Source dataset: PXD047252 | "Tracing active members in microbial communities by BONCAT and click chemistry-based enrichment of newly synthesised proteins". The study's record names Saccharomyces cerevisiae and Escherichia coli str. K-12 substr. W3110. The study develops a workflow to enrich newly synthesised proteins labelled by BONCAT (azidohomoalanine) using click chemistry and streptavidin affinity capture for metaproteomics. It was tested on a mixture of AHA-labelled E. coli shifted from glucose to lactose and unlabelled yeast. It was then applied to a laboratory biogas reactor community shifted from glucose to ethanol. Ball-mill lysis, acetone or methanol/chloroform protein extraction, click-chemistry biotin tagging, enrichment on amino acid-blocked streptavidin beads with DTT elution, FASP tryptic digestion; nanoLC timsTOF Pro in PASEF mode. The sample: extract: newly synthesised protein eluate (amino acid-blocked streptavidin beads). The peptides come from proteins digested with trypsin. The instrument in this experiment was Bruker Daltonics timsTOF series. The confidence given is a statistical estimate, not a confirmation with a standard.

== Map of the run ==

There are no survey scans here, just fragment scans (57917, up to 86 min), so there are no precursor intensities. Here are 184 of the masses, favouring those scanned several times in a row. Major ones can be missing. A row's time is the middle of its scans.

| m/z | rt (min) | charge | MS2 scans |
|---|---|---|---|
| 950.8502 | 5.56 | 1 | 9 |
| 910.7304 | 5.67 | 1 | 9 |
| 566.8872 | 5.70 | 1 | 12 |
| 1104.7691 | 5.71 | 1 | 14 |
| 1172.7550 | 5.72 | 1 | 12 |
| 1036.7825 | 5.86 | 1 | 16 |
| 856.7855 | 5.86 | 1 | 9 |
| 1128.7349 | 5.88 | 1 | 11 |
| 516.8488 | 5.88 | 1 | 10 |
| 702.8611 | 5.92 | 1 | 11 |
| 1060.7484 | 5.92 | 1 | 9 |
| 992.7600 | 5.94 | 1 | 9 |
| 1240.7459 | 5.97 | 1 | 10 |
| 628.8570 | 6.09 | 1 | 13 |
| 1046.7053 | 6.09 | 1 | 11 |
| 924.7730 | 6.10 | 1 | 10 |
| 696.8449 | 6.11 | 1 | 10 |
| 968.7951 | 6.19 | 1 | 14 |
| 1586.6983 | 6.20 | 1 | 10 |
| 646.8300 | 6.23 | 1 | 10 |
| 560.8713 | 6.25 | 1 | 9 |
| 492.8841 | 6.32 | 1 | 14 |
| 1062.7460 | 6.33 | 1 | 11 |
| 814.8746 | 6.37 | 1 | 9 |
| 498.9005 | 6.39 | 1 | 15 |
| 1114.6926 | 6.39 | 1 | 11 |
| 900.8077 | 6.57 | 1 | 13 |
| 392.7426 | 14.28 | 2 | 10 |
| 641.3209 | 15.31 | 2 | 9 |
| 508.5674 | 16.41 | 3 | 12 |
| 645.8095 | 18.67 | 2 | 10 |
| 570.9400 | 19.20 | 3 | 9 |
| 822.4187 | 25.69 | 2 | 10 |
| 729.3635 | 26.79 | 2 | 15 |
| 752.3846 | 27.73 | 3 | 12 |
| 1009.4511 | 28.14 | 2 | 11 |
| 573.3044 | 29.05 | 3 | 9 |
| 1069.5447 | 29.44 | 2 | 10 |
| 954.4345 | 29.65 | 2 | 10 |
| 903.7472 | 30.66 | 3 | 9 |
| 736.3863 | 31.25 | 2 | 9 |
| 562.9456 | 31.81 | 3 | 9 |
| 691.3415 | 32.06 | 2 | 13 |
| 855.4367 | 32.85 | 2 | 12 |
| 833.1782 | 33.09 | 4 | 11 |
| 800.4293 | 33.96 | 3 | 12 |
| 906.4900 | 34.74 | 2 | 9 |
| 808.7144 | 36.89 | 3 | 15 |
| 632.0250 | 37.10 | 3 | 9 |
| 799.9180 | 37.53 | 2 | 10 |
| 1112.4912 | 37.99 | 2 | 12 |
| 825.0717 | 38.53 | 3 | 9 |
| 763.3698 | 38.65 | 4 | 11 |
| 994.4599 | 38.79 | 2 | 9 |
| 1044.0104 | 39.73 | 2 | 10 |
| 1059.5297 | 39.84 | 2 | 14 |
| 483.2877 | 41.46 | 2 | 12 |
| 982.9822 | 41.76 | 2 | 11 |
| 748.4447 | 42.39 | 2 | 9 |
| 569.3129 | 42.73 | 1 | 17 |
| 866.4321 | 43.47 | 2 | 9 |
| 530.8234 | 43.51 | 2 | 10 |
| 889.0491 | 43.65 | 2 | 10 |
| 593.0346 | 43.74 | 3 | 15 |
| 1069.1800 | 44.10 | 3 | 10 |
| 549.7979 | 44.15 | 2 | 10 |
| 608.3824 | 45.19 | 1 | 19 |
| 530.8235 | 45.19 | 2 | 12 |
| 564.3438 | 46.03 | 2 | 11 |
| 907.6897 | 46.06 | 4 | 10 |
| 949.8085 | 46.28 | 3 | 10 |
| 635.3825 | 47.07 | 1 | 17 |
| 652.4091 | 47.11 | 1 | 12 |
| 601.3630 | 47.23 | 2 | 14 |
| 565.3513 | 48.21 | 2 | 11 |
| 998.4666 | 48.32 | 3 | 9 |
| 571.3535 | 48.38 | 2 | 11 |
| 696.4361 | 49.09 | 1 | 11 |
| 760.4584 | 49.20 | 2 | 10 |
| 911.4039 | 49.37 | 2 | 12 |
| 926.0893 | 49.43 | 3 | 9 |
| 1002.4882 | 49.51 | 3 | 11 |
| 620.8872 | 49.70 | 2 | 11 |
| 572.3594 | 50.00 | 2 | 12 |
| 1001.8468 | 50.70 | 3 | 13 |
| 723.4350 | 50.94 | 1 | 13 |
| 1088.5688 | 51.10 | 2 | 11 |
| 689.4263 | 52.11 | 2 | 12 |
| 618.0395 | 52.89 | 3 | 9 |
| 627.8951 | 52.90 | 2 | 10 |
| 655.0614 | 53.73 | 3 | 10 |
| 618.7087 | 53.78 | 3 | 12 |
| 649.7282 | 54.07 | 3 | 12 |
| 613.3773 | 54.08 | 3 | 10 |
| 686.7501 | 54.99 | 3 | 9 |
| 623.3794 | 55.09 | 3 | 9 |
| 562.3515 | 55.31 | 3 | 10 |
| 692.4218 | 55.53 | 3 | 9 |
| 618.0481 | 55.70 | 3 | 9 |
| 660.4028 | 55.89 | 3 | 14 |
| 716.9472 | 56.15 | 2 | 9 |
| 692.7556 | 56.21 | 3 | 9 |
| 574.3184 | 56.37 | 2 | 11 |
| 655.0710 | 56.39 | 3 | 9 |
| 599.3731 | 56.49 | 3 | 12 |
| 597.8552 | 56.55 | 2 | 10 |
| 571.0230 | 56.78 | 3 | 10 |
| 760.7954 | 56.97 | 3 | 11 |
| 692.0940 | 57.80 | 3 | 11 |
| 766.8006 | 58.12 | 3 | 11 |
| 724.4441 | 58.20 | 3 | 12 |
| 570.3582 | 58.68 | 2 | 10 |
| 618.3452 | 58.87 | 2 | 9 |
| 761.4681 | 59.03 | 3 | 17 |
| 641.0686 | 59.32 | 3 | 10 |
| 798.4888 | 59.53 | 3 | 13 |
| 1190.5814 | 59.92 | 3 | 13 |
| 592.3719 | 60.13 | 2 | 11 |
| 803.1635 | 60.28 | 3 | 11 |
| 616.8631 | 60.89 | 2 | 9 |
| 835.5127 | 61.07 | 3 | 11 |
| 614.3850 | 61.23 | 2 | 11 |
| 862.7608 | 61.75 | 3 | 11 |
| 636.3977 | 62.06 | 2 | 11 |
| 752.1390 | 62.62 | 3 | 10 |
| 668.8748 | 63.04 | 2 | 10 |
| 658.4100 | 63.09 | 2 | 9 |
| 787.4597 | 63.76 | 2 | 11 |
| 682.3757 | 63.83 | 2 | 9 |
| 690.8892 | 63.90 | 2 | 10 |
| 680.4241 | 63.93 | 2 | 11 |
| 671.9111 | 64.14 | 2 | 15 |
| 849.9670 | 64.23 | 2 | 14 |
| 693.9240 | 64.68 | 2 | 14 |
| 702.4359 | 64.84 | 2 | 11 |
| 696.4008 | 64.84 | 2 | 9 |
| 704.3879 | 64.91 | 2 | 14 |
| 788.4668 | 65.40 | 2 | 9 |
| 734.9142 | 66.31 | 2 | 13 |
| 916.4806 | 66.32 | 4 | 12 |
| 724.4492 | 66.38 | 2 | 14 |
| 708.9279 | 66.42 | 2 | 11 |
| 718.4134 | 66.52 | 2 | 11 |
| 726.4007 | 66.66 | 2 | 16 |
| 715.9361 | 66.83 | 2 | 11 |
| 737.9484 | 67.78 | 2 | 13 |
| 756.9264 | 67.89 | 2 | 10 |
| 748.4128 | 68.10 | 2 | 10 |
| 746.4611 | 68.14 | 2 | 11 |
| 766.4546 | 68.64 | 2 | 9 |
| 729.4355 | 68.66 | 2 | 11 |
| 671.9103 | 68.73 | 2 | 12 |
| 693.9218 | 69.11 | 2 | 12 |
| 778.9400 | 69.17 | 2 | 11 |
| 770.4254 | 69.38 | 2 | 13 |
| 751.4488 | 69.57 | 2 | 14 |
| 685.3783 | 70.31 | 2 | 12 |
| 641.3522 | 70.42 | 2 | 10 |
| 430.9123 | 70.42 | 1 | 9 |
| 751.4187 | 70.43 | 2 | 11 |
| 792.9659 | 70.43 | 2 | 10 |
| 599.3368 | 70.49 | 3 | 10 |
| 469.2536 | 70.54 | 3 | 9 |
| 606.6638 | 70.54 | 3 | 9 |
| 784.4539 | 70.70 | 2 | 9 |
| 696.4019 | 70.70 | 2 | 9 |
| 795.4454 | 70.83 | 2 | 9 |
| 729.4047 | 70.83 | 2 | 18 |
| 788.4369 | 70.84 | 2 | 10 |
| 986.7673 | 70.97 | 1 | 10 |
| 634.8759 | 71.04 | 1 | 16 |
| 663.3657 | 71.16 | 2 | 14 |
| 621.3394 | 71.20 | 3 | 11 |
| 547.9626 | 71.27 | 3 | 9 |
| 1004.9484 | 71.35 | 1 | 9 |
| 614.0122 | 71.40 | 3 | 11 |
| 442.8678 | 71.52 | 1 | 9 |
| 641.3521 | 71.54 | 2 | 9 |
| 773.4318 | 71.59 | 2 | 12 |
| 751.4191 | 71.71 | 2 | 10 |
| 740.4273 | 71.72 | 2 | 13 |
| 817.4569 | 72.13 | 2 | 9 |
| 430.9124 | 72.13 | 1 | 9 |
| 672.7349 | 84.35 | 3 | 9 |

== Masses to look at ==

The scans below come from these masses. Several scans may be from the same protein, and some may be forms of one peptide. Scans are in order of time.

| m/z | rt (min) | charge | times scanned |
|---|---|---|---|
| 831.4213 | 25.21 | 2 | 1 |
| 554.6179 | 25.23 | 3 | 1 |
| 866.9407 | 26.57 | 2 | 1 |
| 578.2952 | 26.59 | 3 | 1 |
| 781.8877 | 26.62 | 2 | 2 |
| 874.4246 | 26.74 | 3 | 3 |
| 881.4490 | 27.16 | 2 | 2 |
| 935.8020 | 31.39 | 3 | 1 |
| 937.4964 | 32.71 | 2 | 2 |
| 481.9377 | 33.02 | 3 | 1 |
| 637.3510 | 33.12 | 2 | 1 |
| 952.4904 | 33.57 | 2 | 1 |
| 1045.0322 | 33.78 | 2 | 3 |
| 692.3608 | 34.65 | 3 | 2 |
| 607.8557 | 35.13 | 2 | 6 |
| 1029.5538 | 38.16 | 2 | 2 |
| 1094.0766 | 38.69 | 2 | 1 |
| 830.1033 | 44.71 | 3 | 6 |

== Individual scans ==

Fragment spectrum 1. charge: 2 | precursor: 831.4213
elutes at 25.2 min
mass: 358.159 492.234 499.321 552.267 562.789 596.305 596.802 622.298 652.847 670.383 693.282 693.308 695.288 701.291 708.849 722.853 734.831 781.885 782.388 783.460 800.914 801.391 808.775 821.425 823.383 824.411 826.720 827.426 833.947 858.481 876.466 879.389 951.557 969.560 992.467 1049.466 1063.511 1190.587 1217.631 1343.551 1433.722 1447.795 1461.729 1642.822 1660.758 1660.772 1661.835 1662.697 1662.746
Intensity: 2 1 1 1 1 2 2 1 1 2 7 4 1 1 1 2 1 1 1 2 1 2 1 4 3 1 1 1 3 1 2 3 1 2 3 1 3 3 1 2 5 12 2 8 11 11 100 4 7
Rank 1: VEELKALSVPC(cam)SDSK, probability 0.90
Annotated peaks: 1661.835 is precursor | 693.282 is y6 | 1433.722 is y13 | 992.467 is y9 | 1063.511 is y10 | 879.389 is y8 | 670.383 is b6 | 783.460 is b7 | 358.159 is b3 | 596.802 is y11++ 13C | 969.560 is b9 | 596.305 is y11++ | 951.557 is b9-H2O | 652.847 is y12++ | 782.388 is y14++ 13C | 708.849 is y13-NH3++ | 781.885 is y14++

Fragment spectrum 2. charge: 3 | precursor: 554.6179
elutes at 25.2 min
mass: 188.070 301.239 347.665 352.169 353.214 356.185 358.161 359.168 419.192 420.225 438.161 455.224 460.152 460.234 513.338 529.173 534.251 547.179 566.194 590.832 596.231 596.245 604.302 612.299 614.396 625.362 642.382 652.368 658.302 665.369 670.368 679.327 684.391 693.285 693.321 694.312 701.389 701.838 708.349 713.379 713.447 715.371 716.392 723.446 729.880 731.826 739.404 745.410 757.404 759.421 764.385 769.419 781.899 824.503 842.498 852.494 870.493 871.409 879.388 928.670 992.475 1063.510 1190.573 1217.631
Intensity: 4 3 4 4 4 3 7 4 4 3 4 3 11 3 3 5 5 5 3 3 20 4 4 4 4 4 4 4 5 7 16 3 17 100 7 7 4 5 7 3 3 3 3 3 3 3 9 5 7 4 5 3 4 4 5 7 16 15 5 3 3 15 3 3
Same neutral mass as scan 1, at another charge and at about the same time. Shared peaks include that scan's b3, b6, y6, y8, y9, y10 and y14++.
Rank 1: VEELKALSVPC(cam)SDSK, probability 0.99
Annotated peaks: 693.285 is y6 | 596.231 is y5 | 870.493 is b8 | 670.368 is b6 | 1063.510 is y10 | 460.152 is internal-PC(cam)SD | 852.494 is b8-H2O | 358.161 is b3 | 708.349 is y13-H2O++ | 842.498 is a8 | 879.388 is y8 | 547.179 is internal-PC(cam)SDS | 642.382 is a6 | 781.899 is y14++ | 652.368 is b6-H2O | 992.475 is y9

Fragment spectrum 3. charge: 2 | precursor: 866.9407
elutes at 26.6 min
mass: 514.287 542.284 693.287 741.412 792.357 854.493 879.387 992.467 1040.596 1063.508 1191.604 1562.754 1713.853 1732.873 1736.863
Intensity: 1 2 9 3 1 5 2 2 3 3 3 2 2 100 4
Against scan 2, the neutral mass is about 71.03 Da heavier. The peaks in common include scan 2's y6, y8, y9 and y10. Moved by the same mass: that scan's b6 to 741.412 (b7 here).
Rank 1: AVEELKALSVPC(cam)SDSK, probability 0.90
Annotated peaks: 1732.873 is precursor | 693.287 is y6 | 854.493 is b8 | 1040.596 is b10 | 1191.604 is y11 | 1063.508 is y10 | 741.412 is b7 | 879.387 is y8 | 542.284 is b5 | 1562.754 is y14 | 992.467 is y9 | 792.357 is y7 | 514.287 is a5

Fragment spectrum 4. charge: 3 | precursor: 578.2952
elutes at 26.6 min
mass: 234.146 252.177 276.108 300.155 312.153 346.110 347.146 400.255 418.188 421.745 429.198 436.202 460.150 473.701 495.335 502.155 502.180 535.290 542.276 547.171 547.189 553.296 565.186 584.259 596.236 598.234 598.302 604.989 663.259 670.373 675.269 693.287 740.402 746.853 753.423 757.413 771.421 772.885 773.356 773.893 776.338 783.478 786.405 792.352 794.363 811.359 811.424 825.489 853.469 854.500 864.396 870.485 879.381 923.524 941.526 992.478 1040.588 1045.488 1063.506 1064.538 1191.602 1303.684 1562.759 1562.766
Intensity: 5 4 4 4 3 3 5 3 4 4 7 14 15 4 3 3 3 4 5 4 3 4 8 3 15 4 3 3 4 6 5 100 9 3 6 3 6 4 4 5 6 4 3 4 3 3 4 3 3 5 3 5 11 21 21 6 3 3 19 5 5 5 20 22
Same neutral mass as scan 3, in a different charge state and at about the same time. Shared peaks include that scan's b10, y6, y7, y8, y9, y10, y11 and y14.
Rank 1: AVEELKALSVPC(cam)SDSK, probability 0.99
Annotated peaks: 693.287 is y6 | 1562.766 is y14 | 923.524 is b9-H2O | 941.526 is b9 | 1063.506 is y10 | 596.236 is y5 | 460.150 is internal-PC(cam)SD | 436.202 is y4 | 879.381 is y8 | 429.198 is b4 | 992.478 is y9 | 670.373 is b6 | 347.146 is y6++ | 675.269 is y6-H2O | 234.146 is y2 | 854.500 is b8 | 542.276 is b5 | 1191.602 is y11 | 300.155 is b3 | 418.188 is y4-H2O | 792.352 is y7 | 772.885 is y14-H2O++ | 1040.588 is b10 | 1045.488 is y10-H2O | 400.255 is internal-KALS

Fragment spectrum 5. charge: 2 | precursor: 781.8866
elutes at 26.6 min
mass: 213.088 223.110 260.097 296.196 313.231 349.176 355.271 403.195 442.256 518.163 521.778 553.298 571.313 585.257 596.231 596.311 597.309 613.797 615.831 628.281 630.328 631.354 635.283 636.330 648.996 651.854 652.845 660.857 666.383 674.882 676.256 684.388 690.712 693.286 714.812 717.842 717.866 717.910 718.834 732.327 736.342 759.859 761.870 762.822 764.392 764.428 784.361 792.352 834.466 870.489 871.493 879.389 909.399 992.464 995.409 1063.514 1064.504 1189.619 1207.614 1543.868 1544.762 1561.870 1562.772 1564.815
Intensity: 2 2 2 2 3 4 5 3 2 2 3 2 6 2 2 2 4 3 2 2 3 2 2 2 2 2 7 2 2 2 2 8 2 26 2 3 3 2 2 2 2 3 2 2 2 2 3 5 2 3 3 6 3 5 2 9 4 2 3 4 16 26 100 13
Against scan 1, the neutral mass is about 99.07 Da lighter. The peaks in common include that scan's y6, y8, y9, y10, y11++ and y12++. Shifted by that mass: scan 1's b6 to 571.313 (b5 here), b7 to 684.388 (b6 here), b9 to 870.489 (b8 here).
Rank 1: EELKALSVPC(cam)SDSK, probability 0.99
Annotated peaks: 1562.772 is precursor | 693.286 is y6 | 1063.514 is y10 | 684.388 is b6 | 652.845 is y12++ | 879.389 is y8 | 571.313 is b5 | 792.352 is y7 | 992.464 is y9 | 349.176 is y3 | 870.489 is b8 | 596.231 is y5 | 666.383 is b6-H2O | 596.311 is y11++ | 553.298 is b5-H2O | 676.256 is y6-NH3

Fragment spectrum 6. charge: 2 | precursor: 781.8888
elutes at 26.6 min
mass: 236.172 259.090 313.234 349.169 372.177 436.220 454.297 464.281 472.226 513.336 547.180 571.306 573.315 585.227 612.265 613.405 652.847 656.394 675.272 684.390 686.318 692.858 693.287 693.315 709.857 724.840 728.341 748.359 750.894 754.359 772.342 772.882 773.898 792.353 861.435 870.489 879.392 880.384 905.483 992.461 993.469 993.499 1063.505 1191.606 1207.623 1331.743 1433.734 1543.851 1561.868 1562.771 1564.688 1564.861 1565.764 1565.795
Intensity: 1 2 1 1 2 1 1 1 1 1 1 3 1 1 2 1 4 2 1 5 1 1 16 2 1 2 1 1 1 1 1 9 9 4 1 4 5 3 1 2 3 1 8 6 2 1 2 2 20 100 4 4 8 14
The same precursor as scan 5 and at about the same time. Shared peaks include scan 5's b8, y3, y6, y7, y8, y9, y10 and y12++.
Rank 1: EELKALSVPC(cam)SDSK, probability 0.99
Annotated peaks: 1562.771 is precursor | 693.287 is y6 | 772.882 is precursor-H2O++ | 1063.505 is y10 | 1191.606 is y11 | 684.390 is b6 | 879.392 is y8 | 652.847 is y12++ | 870.489 is b8 | 792.353 is y7 | 993.469 is y9 13C | 571.306 is b5 | 992.461 is y9 | 1433.734 is y13 | 656.394 is a6 | 259.090 is b2 | 372.177 is b3 | 547.180 is internal-PC(cam)SDS | 675.272 is y6-H2O | 349.169 is y3

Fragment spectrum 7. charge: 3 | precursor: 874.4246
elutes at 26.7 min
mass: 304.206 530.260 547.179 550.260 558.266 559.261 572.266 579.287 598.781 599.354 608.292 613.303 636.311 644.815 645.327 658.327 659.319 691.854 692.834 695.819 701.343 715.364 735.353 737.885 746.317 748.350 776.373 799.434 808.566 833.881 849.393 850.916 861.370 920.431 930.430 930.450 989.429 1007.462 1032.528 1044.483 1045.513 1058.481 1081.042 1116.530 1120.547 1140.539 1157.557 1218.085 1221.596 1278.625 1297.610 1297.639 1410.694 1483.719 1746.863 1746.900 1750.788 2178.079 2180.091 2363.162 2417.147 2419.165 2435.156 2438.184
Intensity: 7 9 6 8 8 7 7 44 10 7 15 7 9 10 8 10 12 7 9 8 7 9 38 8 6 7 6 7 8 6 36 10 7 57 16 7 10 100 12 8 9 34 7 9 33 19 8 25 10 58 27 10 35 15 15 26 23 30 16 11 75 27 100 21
Rank 1: SVPC(cam)SDSKAIAQVGTISANSDETVGK, probability 0.90
Annotated peaks: 1007.462 is y10 | 2435.156 is y24 | 2417.147 is y24-H2O | 1278.625 is y13 | 920.431 is y9 | 735.353 is y7 | 849.393 is y8 | 1120.547 is y11 | 2178.079 is y22 | 1218.085 is y24++ | 1483.719 is b15-H2O | 1221.596 is y12 | 1045.513 is b10 | 1116.530 is b11 | 550.260 is b11-NH3++ | 1081.042 is y22-NH3++ | 861.370 is b8 | 547.179 is internal-PC(cam)SDS

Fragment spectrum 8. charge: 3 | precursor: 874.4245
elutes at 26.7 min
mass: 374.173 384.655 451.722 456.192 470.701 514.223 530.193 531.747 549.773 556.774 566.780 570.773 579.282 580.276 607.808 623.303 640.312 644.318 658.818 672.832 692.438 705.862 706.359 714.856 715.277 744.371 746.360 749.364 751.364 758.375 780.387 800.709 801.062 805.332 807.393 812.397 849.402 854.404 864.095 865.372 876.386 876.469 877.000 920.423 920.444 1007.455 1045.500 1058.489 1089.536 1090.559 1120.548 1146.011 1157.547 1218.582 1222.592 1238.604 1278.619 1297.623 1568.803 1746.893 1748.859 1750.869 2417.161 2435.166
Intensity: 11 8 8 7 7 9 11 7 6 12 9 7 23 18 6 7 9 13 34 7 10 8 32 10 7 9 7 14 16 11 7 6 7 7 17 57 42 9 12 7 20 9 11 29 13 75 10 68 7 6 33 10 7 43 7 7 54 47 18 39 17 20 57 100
Same precursor as scan 7 and at about the same time. Shared peaks include scan 7's b10, y8, y9, y10, y11, y13 and y24.
Rank 1: SVPC(cam)SDSKAIAQVGTISANSDETVGK, probability 0.90
Annotated peaks: 2435.166 is y24 | 1007.455 is y10 | 812.397 is y24+++ | 2417.161 is y24-H2O | 1278.619 is y13 | 849.402 is y8 | 1120.548 is y11 | 920.423 is y9 | 751.364 is b15++ | 1045.500 is b10 | 744.371 is y15-H2O++ | 451.722 is y9-H2O++ | 780.387 is y16-NH3++ | 715.277 is b7-H2O | 1089.536 is y22++ | 549.773 is b11-H2O++

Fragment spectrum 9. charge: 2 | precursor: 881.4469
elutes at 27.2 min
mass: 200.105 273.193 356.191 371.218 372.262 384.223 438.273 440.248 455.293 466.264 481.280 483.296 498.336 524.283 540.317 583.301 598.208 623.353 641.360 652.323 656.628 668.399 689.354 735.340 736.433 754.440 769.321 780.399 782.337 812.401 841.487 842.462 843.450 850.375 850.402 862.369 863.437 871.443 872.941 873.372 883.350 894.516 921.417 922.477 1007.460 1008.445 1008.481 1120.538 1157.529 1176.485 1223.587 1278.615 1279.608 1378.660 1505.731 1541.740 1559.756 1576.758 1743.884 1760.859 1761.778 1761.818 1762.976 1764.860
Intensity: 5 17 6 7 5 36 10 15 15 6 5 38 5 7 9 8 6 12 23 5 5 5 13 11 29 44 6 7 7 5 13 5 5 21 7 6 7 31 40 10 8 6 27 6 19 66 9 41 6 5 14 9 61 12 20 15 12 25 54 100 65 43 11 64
Rank 1: AIAQVGTISAN(deam)SDETVGK, probability 0.55
Annotated peaks: 1008.445 is y10 | 1279.608 is y13 | 754.440 is b8 | 872.941 is precursor-NH3++ | 483.296 is b5 | 384.223 is b4 | 736.433 is b8-H2O | 921.417 is y9 | 641.360 is b7 | 850.375 is y8 | 1541.740 is b16-NH3 | 455.293 is a5 | 841.487 is b9 | 1559.756 is y16-H2O | 623.353 is b7-H2O | 1378.660 is y14 | 735.340 is y7 | 540.317 is b6 | 356.191 is internal-AQVG | 466.264 is b5-NH3 | 894.516 is b10-H2O

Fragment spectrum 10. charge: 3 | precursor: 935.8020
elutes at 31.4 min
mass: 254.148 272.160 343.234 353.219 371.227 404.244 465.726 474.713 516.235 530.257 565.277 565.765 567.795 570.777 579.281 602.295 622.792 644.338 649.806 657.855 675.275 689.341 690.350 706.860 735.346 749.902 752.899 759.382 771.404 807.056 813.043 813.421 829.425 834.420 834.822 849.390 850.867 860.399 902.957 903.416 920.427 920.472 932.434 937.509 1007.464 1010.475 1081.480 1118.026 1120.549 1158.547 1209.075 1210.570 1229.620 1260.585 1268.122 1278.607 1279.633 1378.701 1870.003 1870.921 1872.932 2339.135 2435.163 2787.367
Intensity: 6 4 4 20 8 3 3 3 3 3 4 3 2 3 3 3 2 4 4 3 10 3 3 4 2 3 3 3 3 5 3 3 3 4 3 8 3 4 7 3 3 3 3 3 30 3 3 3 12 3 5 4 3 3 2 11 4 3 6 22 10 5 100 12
Against scan 7, the neutral mass is about 184.13 Da heavier. Recurring here: scan 7's y7, y8, y9, y10, y11, y13 and y24. Moved by the same mass: scan 7's b10 to 1229.620 (b12 here).
Rank 1: ALSVPC(cam)SDSKAIAQVGTISANSDETVGK, probability 0.90
Annotated peaks: 2435.163 is y24 | 1007.464 is y10 | 353.219 is b4-H2O | 1120.549 is y11 | 1278.607 is y13 | 675.275 is internal-PC(cam)SDSK | 849.390 is y8 | 371.227 is b4 | 254.148 is b3-H2O | 1209.075 is y24-H2O++ | 272.160 is b3 | 834.420 is b17-H2O++ | 343.234 is a4 | 689.341 is y14++ | 404.244 is y4 | 920.427 is y9 | 1260.585 is y13-H2O | 602.295 is y12-H2O++ | 903.416 is y9-NH3 | 1229.620 is b12 | 735.346 is y7

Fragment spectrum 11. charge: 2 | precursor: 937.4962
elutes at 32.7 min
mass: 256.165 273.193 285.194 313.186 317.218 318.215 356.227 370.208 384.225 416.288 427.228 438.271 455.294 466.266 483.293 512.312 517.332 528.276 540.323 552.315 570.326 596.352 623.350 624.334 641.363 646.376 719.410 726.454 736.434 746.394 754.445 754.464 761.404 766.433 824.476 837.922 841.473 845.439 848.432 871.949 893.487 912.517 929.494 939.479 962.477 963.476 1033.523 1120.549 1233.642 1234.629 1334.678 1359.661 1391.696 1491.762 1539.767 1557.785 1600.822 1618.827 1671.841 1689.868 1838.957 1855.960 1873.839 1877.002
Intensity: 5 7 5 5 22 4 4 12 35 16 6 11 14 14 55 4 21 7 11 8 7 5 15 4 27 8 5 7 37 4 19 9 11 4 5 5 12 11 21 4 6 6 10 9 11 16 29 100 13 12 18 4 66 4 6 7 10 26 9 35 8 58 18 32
Rank 1: AIAQVGTISANSDETVGKL, probability 0.99
Annotated peaks: 1120.549 is y11 | 1391.696 is y14 | 483.293 is b5 | 736.434 is b8-H2O | 1689.868 is y17 | 384.225 is b4 | 1033.523 is y10 | 641.363 is b7 | 1618.827 is y16 | 317.218 is y3 | 517.332 is y5 | 848.432 is y8 | 754.445 is b8 | 1334.678 is y13 | 416.288 is y4 | 623.350 is b7-H2O | 466.266 is b5-NH3 | 455.294 is a5 | 1233.642 is y12 | 841.473 is b9 | 962.477 is y9 | 761.404 is y7 | 540.323 is b6 | 845.439 is y17++ | 1600.822 is y16-H2O | 1671.841 is y17-H2O | 646.376 is y6 | 1557.785 is b16 | 726.454 is a8 | 1539.767 is b16-H2O | 912.517 is b10 | 256.165 is b3 | 313.186 is internal-IAQ | 285.194 is internal-VGK | 356.227 is a4 | 624.334 is b7-NH3 | 871.949 is b18++

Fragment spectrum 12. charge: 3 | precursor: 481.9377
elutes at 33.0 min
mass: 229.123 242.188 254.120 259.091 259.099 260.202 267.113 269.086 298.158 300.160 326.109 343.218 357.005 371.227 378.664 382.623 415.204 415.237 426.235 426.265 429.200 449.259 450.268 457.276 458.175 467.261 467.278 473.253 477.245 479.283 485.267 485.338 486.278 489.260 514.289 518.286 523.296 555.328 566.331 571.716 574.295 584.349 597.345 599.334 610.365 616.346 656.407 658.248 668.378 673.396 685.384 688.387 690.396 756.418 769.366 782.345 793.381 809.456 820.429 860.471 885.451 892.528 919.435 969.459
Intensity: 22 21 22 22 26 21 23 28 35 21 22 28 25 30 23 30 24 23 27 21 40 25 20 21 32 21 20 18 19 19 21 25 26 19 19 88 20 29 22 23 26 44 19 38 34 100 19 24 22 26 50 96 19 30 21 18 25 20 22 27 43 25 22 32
Rank 1: GIDKAVTAAVEELK, probability 0.90
Annotated peaks: 688.387 is y6 | 518.286 is y4 | 685.384 is b7 | 584.349 is b6 | 429.200 is internal-AVEE | 599.334 is y5-H2O | 371.227 is y3-H2O | 756.418 is b8 | 860.471 is y8 | 566.331 is b6-H2O | 485.267 is b5 | 242.188 is y2-H2O | 457.276 is a5 | 467.261 is b5-H2O | 809.456 is b9-H2O

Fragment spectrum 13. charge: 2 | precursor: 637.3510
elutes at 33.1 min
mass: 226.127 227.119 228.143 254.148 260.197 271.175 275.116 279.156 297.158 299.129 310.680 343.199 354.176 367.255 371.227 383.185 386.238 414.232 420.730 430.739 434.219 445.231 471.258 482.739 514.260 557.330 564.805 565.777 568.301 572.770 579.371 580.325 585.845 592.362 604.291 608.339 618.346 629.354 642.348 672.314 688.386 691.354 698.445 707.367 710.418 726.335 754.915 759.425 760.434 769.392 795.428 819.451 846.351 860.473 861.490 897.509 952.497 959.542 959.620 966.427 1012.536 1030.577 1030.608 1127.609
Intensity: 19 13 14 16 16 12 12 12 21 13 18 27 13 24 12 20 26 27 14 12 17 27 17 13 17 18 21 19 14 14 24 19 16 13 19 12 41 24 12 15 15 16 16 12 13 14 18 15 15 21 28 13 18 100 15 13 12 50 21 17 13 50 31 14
Rank 1: DKAVTAAVEELK, probability 0.99
Annotated peaks: 860.473 is y8 | 959.542 is y9 | 1030.577 is y10 | 343.199 is internal-AVTA | 414.232 is b4 | 386.238 is a4 | 297.158 is b3-H2O | 260.197 is y2 | 759.425 is y7 | 688.386 is y6 | 371.227 is y3-H2O | 430.739 is y8++

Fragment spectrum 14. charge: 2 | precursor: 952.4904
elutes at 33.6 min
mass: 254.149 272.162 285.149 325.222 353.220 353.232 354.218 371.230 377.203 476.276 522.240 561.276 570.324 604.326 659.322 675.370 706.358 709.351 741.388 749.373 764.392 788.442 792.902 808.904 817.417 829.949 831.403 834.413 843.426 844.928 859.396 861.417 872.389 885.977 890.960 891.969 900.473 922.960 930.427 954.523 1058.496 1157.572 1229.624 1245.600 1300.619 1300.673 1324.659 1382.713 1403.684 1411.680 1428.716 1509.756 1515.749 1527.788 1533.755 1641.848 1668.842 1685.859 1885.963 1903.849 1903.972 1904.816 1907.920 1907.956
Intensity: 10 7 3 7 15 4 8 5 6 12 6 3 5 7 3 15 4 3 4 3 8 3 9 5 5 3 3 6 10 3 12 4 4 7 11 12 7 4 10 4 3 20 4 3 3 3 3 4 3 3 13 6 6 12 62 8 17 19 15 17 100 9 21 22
Against scan 10, the neutral mass is about 901.42 Da lighter. The peaks in common include scan 10's b3, b4 and b12. Shifted by that mass: that scan's y24 to 1533.755 (y15 here).
Rank 1: ALSVPC(cam)SDSKAIAQVGTIS, probability 0.99
Annotated peaks: 1903.972 is precursor | 1533.755 is y15 | 1685.859 is b17 | 1668.842 is b17-NH3 | 675.370 is y7 | 353.220 is b4-H2O | 1428.716 is b14 | 1527.788 is b15 | 476.276 is y5 | 890.960 is b18-H2O++ | 843.426 is b17++ | 254.149 is b3-H2O | 792.902 is b16++ | 764.392 is b15++ | 272.162 is b3 | 604.326 is y6 | 1515.749 is y15-H2O | 834.413 is b17-H2O++ | 1509.756 is b15-H2O | 377.203 is y4 | 371.230 is b4 | 706.358 is b14-NH3++ | 1229.624 is b12 | 788.442 is y8 | 1300.673 is b13 | 1411.680 is b14-NH3

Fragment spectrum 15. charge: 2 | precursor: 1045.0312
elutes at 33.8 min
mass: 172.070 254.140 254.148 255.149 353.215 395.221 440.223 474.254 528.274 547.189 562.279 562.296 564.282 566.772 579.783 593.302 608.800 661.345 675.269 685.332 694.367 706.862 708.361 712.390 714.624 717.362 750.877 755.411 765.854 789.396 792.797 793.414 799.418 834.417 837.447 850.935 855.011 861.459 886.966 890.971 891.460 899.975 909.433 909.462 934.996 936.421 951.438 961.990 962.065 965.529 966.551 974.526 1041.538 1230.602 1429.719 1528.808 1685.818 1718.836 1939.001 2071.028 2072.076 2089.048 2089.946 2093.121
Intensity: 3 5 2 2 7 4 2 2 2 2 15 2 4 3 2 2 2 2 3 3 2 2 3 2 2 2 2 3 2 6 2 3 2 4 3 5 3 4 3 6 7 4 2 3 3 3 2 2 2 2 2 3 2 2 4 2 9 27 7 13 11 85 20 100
Against scan 14, this peptide measures about 185.08 Da heavier. Moved by the same mass: that scan's y4 to 562.279 (y6 here), y5 to 661.345 (y7 here), y6 to 789.396 (y8 here), y15 to 1718.836 (y17 here).
Rank 1: ALSVPC(cam)SDSKAIAQVGTISAN, probability 0.85
Annotated peaks: 2089.048 is precursor | 1718.836 is y17 | 562.279 is y6 | 1939.001 is b20-H2O | 353.215 is b4-H2O | 891.460 is b18-NH3++ | 890.971 is b18-H2O++ | 789.396 is y8 | 899.975 is b18++ | 834.417 is b17-H2O++ | 909.462 is y18++ | 675.269 is internal-PC(cam)SDSK | 661.345 is y7 | 254.148 is b3-H2O

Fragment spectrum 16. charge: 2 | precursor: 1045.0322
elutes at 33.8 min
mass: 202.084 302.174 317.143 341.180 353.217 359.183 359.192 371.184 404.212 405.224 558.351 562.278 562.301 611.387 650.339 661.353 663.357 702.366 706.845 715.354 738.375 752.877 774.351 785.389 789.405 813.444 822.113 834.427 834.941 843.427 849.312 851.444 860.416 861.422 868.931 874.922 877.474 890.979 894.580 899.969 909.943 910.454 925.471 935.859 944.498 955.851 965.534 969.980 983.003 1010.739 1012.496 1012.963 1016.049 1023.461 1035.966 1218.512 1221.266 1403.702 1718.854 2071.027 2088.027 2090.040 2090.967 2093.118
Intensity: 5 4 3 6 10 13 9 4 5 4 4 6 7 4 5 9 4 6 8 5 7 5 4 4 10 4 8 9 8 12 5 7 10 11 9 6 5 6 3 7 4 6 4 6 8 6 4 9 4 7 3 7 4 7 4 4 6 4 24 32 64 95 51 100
The same precursor as scan 15 and at about the same time. The peaks in common include scan 15's b18++, y6, y7, y8 and y17.
Rank 1: ALSVPC(cam)SDSKAIAQVGTISAN, probability 0.70
Annotated peaks: 1718.854 is y17 | 843.427 is b17++ | 789.405 is y8 | 353.217 is b4-H2O | 661.353 is y7 | 834.427 is b17-H2O++ | 899.969 is b18++ | 890.979 is b18-H2O++ | 562.278 is y6 | 404.212 is y4 | 715.354 is b7

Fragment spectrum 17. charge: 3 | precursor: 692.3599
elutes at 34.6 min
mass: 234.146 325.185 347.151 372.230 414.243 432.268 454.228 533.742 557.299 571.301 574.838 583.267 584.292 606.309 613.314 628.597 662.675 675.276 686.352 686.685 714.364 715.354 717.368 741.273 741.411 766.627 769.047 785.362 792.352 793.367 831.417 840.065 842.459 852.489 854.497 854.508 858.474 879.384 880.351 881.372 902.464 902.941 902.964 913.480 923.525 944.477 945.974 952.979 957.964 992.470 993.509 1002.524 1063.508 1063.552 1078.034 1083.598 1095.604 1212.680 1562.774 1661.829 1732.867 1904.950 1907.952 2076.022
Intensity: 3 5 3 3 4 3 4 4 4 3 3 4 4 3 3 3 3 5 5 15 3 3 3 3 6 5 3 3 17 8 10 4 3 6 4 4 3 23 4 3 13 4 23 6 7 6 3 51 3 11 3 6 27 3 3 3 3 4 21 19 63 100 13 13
Against scan 3, this peptide measures about 342.19 Da heavier. The peaks in common include that scan's y7, y8, y9, y10 and y14. Moved by the same mass: that scan's b7 to 1083.598 (b11 here).
Rank 1: AVTAAVEELKALSVPC(cam)SDSK, probability 0.99
Annotated peaks: 1904.950 is y18 | 1732.867 is y16 | 952.979 is y18++ | 1063.508 is y10 | 879.384 is y8 | 902.964 is y17++ 13C | 1562.774 is y14 | 1661.829 is y15 | 792.352 is y7 | 686.685 is precursor-NH3+++ | 902.464 is y17++ | 992.470 is y9 | 831.417 is y15++ | 944.477 is y18-NH3++ | 1002.524 is y19++ | 675.276 is y6-H2O | 325.185 is b4-H2O | 686.352 is precursor-H2O+++ | 347.151 is y6++ | 717.368 is y13++ | 1083.598 is b11 | 234.146 is y2 | 993.509 is y19-H2O++

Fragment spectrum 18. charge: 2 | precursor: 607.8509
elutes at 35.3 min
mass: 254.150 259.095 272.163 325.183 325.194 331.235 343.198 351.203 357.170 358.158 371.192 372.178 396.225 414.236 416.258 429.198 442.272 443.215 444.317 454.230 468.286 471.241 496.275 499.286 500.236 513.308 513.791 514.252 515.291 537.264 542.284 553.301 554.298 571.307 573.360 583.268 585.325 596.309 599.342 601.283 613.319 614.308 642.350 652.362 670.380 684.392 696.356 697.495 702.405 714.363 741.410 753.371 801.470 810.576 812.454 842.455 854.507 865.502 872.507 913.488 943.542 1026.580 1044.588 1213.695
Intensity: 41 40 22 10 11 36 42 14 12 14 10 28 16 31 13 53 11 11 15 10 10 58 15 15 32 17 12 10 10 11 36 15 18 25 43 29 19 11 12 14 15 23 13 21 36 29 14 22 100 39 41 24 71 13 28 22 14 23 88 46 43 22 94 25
Relative to scan 17, this peptide measures about 860.37 Da lighter. Shifted by that mass: that scan's y14 to 702.405 (y6 here), y15 to 801.470 (y7 here), y16 to 872.507 (y8 here), y18 to 1044.588 (y10 here).
Rank 1: AVTAAVEELKAL, probability 0.99
Annotated peaks: 702.405 is y6 | 1044.588 is y10 | 872.507 is y8 | 801.470 is y7 | 429.198 is internal-AVEE | 573.360 is y5 | 943.542 is y9 | 343.198 is b4 | 254.150 is b3-H2O | 259.095 is internal-EE | 331.235 is y3 | 414.236 is b5 | 684.392 is y6-H2O | 372.178 is internal-EEL | 753.371 is b8-H2O | 1026.580 is y10-H2O | 272.163 is b3 | 513.308 is b6 | 396.225 is b5-H2O | 444.317 is y4 | 854.507 is y8-H2O | 358.158 is internal-VEE | 642.350 is b7 | 513.791 is y10-H2O++ | 599.342 is precursor-NH3++ | 371.192 is internal-AAVE | 325.183 is b4-H2O

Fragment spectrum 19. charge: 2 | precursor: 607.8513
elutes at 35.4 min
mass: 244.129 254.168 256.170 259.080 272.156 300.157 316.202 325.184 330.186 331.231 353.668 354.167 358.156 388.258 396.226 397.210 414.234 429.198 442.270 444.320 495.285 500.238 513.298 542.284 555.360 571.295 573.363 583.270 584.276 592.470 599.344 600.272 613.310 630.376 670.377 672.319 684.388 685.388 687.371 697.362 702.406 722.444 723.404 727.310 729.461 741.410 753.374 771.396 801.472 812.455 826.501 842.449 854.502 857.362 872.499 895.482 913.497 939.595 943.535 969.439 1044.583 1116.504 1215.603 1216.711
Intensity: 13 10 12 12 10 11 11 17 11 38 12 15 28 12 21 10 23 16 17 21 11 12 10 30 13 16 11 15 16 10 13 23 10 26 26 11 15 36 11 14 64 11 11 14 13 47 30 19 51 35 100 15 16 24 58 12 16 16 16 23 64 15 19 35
Same precursor as scan 18 and at about the same time. Recurring here: that scan's y3, y4, y5, y6, y7, y8, y9 and y10.
Rank 1: AVTAAVEELKAL, probability 0.99
Annotated peaks: 1044.583 is y10 | 702.406 is y6 | 872.499 is y8 | 801.472 is y7 | 331.231 is y3 | 685.388 is y6-NH3 | 753.374 is b8-H2O | 358.156 is internal-VEE | 414.234 is b5 | 444.320 is y4 | 396.226 is b5-H2O | 771.396 is b8 | 325.184 is b4-H2O | 429.198 is internal-AVEE | 943.535 is y9 | 854.502 is y8-H2O | 684.388 is y6-H2O | 555.360 is y5-H2O | 599.344 is precursor-NH3++ | 244.129 is internal-TAA | 495.285 is b6-H2O | 573.363 is y5 | 513.298 is b6 | 272.156 is b3

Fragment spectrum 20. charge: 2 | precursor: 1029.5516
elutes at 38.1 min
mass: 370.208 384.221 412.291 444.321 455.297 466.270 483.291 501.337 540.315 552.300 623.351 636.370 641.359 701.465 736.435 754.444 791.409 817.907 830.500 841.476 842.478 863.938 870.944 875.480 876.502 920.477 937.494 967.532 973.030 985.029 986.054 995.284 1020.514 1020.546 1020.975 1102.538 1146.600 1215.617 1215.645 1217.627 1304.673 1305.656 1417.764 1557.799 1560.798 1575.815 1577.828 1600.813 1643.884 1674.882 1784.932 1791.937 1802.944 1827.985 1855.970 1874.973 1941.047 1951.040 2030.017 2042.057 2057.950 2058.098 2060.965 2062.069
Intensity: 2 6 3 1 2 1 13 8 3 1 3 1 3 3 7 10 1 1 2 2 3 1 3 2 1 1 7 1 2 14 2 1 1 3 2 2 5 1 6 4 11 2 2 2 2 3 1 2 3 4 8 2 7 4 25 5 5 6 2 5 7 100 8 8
Relative to scan 11, the neutral mass is about 184.11 Da heavier. The peaks in common include scan 11's b4, b5, b6, b7, b8 and b9. Shifted by that mass: that scan's y3 to 501.337 (y5 here), y6 to 830.500 (y8 here), y9 to 1146.600 (y11 here), y10 to 1217.627 (y12 here), y11 to 1304.673 (y13 here).
Rank 1: AIAQVGTISANSDETVGKLIA, probability 0.99
Annotated peaks: 2058.098 is precursor | 1855.970 is b19 | 985.029 is b20++ | 483.291 is b5 | 1304.673 is y13 | 754.444 is b8 | 1784.932 is y18-H2O | 501.337 is y5 | 1802.944 is y18 | 736.435 is b8-H2O | 937.494 is y19++ | 384.221 is b4 | 1951.040 is b20-H2O | 1146.600 is y11 | 1827.985 is a19 | 1674.882 is y17 | 1217.627 is y12 | 623.351 is b7-H2O | 1575.815 is y16 | 701.465 is y7 | 1020.546 is precursor-H2O++ | 641.359 is b7 | 540.315 is b6 | 412.291 is internal-GKLI | 455.297 is a5 | 1417.764 is y14 | 830.500 is y8 | 841.476 is b9 | 466.270 is b5-NH3 | 444.321 is y4

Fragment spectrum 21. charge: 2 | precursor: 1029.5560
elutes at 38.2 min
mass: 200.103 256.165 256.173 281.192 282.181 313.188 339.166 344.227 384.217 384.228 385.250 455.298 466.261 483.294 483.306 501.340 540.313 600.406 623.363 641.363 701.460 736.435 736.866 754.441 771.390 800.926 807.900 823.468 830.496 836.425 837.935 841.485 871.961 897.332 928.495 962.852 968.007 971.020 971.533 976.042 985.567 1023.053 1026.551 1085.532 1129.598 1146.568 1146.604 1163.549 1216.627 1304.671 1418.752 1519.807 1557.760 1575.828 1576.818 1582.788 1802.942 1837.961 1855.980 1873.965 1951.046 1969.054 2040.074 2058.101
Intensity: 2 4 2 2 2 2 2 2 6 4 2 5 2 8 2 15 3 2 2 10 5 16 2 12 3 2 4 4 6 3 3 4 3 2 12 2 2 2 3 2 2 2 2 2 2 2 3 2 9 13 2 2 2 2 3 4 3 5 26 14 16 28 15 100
Same precursor as scan 20 and at about the same time. Shared peaks include that scan's b19, y5, y7, y8, y11, y13, y16 and y18.
Rank 1: AIAQVGTISANSDETVGKLIA, probability 0.99
Annotated peaks: 2058.101 is precursor | 1969.054 is b20 | 1855.980 is b19 | 1951.046 is b20-H2O | 736.435 is b8-H2O | 501.340 is y5 | 1873.965 is y19 | 1304.671 is y13 | 754.441 is b8 | 928.495 is b19++ | 641.363 is b7 | 483.294 is b5 | 830.496 is y8 | 1837.961 is b19-H2O | 455.298 is a5 | 701.460 is y7 | 823.468 is b9-H2O | 384.228 is b4 | 841.485 is b9 | 256.165 is b3 | 540.313 is b6 | 871.961 is b18++ | 837.935 is y17++ | 1802.942 is y18 | 1146.604 is y11 | 1576.818 is y16 13C | 1026.551 is b11 | 600.406 is y6 | 466.261 is b5-NH3 | 623.363 is b7-H2O | 200.103 is internal-AQ | 1557.760 is b16 | 976.042 is b20-H2O++ | 1575.828 is y16 | 313.188 is internal-IAQ

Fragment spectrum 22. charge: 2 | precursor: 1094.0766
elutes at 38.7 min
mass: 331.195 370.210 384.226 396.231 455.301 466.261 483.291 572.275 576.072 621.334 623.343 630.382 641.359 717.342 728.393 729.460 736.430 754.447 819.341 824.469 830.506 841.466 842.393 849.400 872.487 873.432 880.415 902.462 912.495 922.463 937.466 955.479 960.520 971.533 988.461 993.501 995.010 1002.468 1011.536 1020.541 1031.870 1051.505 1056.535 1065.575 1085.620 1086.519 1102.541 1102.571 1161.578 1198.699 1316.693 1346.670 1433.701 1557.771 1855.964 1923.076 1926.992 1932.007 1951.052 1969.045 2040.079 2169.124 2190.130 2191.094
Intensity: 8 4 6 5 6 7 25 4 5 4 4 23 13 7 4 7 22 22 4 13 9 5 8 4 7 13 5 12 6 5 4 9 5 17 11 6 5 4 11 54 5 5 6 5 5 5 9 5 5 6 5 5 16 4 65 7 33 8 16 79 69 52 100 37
Against scan 21, the neutral mass is about 129.04 Da heavier. The peaks in common include that scan's b4, b5, b7, b8, b9, b16, b19 and b20. Moved by the same mass, divided by the ion's charge: scan 21's y5 to 630.382 (y6 here), y6 to 729.460 (y7 here), y7 to 830.506 (y8 here), y13 to 1433.701 (y14 here), y17++ to 902.462 (y18++ here).
Rank 1: AIAQVGTISANSDETVGKLIAE, probability 0.99
Annotated peaks: 1969.045 is b20 | 2040.079 is b21 | 1855.964 is b19 | 1020.541 is b21++ | 483.291 is b5 | 630.382 is y6 | 754.447 is b8 | 736.430 is b8-H2O | 1951.052 is b20-H2O | 1433.701 is y14 | 641.359 is b7 | 902.462 is y18++ | 1011.536 is b21-H2O++ | 830.506 is y8 | 1932.007 is y19 | 729.460 is y7 | 466.261 is b5-NH3 | 717.342 is y14++ | 993.501 is y20-NH3++ | 912.495 is b10 | 1056.535 is y10-H2O | 384.226 is b4 | 841.466 is b9 | 1346.670 is y13 | 1161.578 is y11 | 1557.771 is b16 | 623.343 is b7-H2O

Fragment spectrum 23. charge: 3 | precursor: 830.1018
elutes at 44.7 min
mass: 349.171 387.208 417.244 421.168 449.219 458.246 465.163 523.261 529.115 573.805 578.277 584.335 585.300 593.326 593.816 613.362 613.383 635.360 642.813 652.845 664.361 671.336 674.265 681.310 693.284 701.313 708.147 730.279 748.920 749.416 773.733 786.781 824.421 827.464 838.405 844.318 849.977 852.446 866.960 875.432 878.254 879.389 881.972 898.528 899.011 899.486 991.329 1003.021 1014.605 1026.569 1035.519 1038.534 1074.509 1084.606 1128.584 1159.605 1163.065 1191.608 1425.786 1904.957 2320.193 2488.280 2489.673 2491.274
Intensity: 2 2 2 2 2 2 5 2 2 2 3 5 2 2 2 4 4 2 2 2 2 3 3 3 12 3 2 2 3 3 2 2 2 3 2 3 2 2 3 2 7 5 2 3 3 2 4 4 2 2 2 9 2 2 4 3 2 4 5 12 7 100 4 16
Relative to scan 17, this peptide measures about 413.23 Da heavier. Recurring here: that scan's y8 and y18. Moved by the same mass, divided by the ion's charge: scan 17's y18++ to 1159.605 (y22++ here).
Rank 1: GIDKAVTAAVEELKALSVPC(cam)SDSK, probability 0.90
Annotated peaks: 2488.280 is precursor | 1904.957 is y18 | 693.284 is y6 | 1038.534 is b11-NH3 | 879.389 is y8 | 584.335 is b6 | 1425.786 is b14 | 1191.608 is y11 | 749.416 is b15++ 13C | 1159.605 is y22++ | 898.528 is b18++ | 748.920 is b15++ | 827.464 is b9 | 523.261 is y10-H2O++ | 349.171 is y3 | 1163.065 is b23-NH3++ | 652.845 is y12++ | 824.421 is precursor-NH3+++

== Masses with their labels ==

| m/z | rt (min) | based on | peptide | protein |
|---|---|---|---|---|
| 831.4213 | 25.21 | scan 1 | VEELKALSVPC(cam)SDSK | groEL |
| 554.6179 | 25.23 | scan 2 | VEELKALSVPC(cam)SDSK | groEL |
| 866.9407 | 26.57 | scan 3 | AVEELKALSVPC(cam)SDSK | groEL |
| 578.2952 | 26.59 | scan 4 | AVEELKALSVPC(cam)SDSK | groEL |
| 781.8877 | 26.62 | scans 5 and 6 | EELKALSVPC(cam)SDSK | groEL |
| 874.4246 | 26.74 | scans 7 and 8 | SVPC(cam)SDSKAIAQVGTISANSDETVGK | groEL |
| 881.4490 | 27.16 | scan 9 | AIAQVGTISAN(deam)SDETVGK (uncertain) | groEL, if the peptide is right |
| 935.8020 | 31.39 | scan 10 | ALSVPC(cam)SDSKAIAQVGTISANSDETVGK | groEL |
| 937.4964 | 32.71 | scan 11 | AIAQVGTISANSDETVGKL | groEL |
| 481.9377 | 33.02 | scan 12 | GIDKAVTAAVEELK | groEL |
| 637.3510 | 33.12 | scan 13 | DKAVTAAVEELK | groEL |
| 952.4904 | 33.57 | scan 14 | ALSVPC(cam)SDSKAIAQVGTIS | groEL |
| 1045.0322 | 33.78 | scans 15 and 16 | ALSVPC(cam)SDSKAIAQVGTISAN | groEL |
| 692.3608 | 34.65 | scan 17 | AVTAAVEELKALSVPC(cam)SDSK | groEL |
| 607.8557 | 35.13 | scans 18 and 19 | AVTAAVEELKAL | groEL |
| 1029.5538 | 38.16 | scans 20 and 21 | AIAQVGTISANSDETVGKLIA | groEL |
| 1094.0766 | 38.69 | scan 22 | AIAQVGTISANSDETVGKLIAE | groEL |
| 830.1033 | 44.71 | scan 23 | GIDKAVTAAVEELKALSVPC(cam)SDSK | groEL |

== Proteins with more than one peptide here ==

- Scans 1, 2, 3, 4, 5, 6, 7, 8, 10, 11, 12, 13, 14, 15, 17, 18, 19, 20, 21, 22 and 23: 15 peptides of Chaperonin GroEL (groEL, P0A6F7). These scans cover residues 119-164 of its 548 residues. Scans 9 and 16 may belong here too.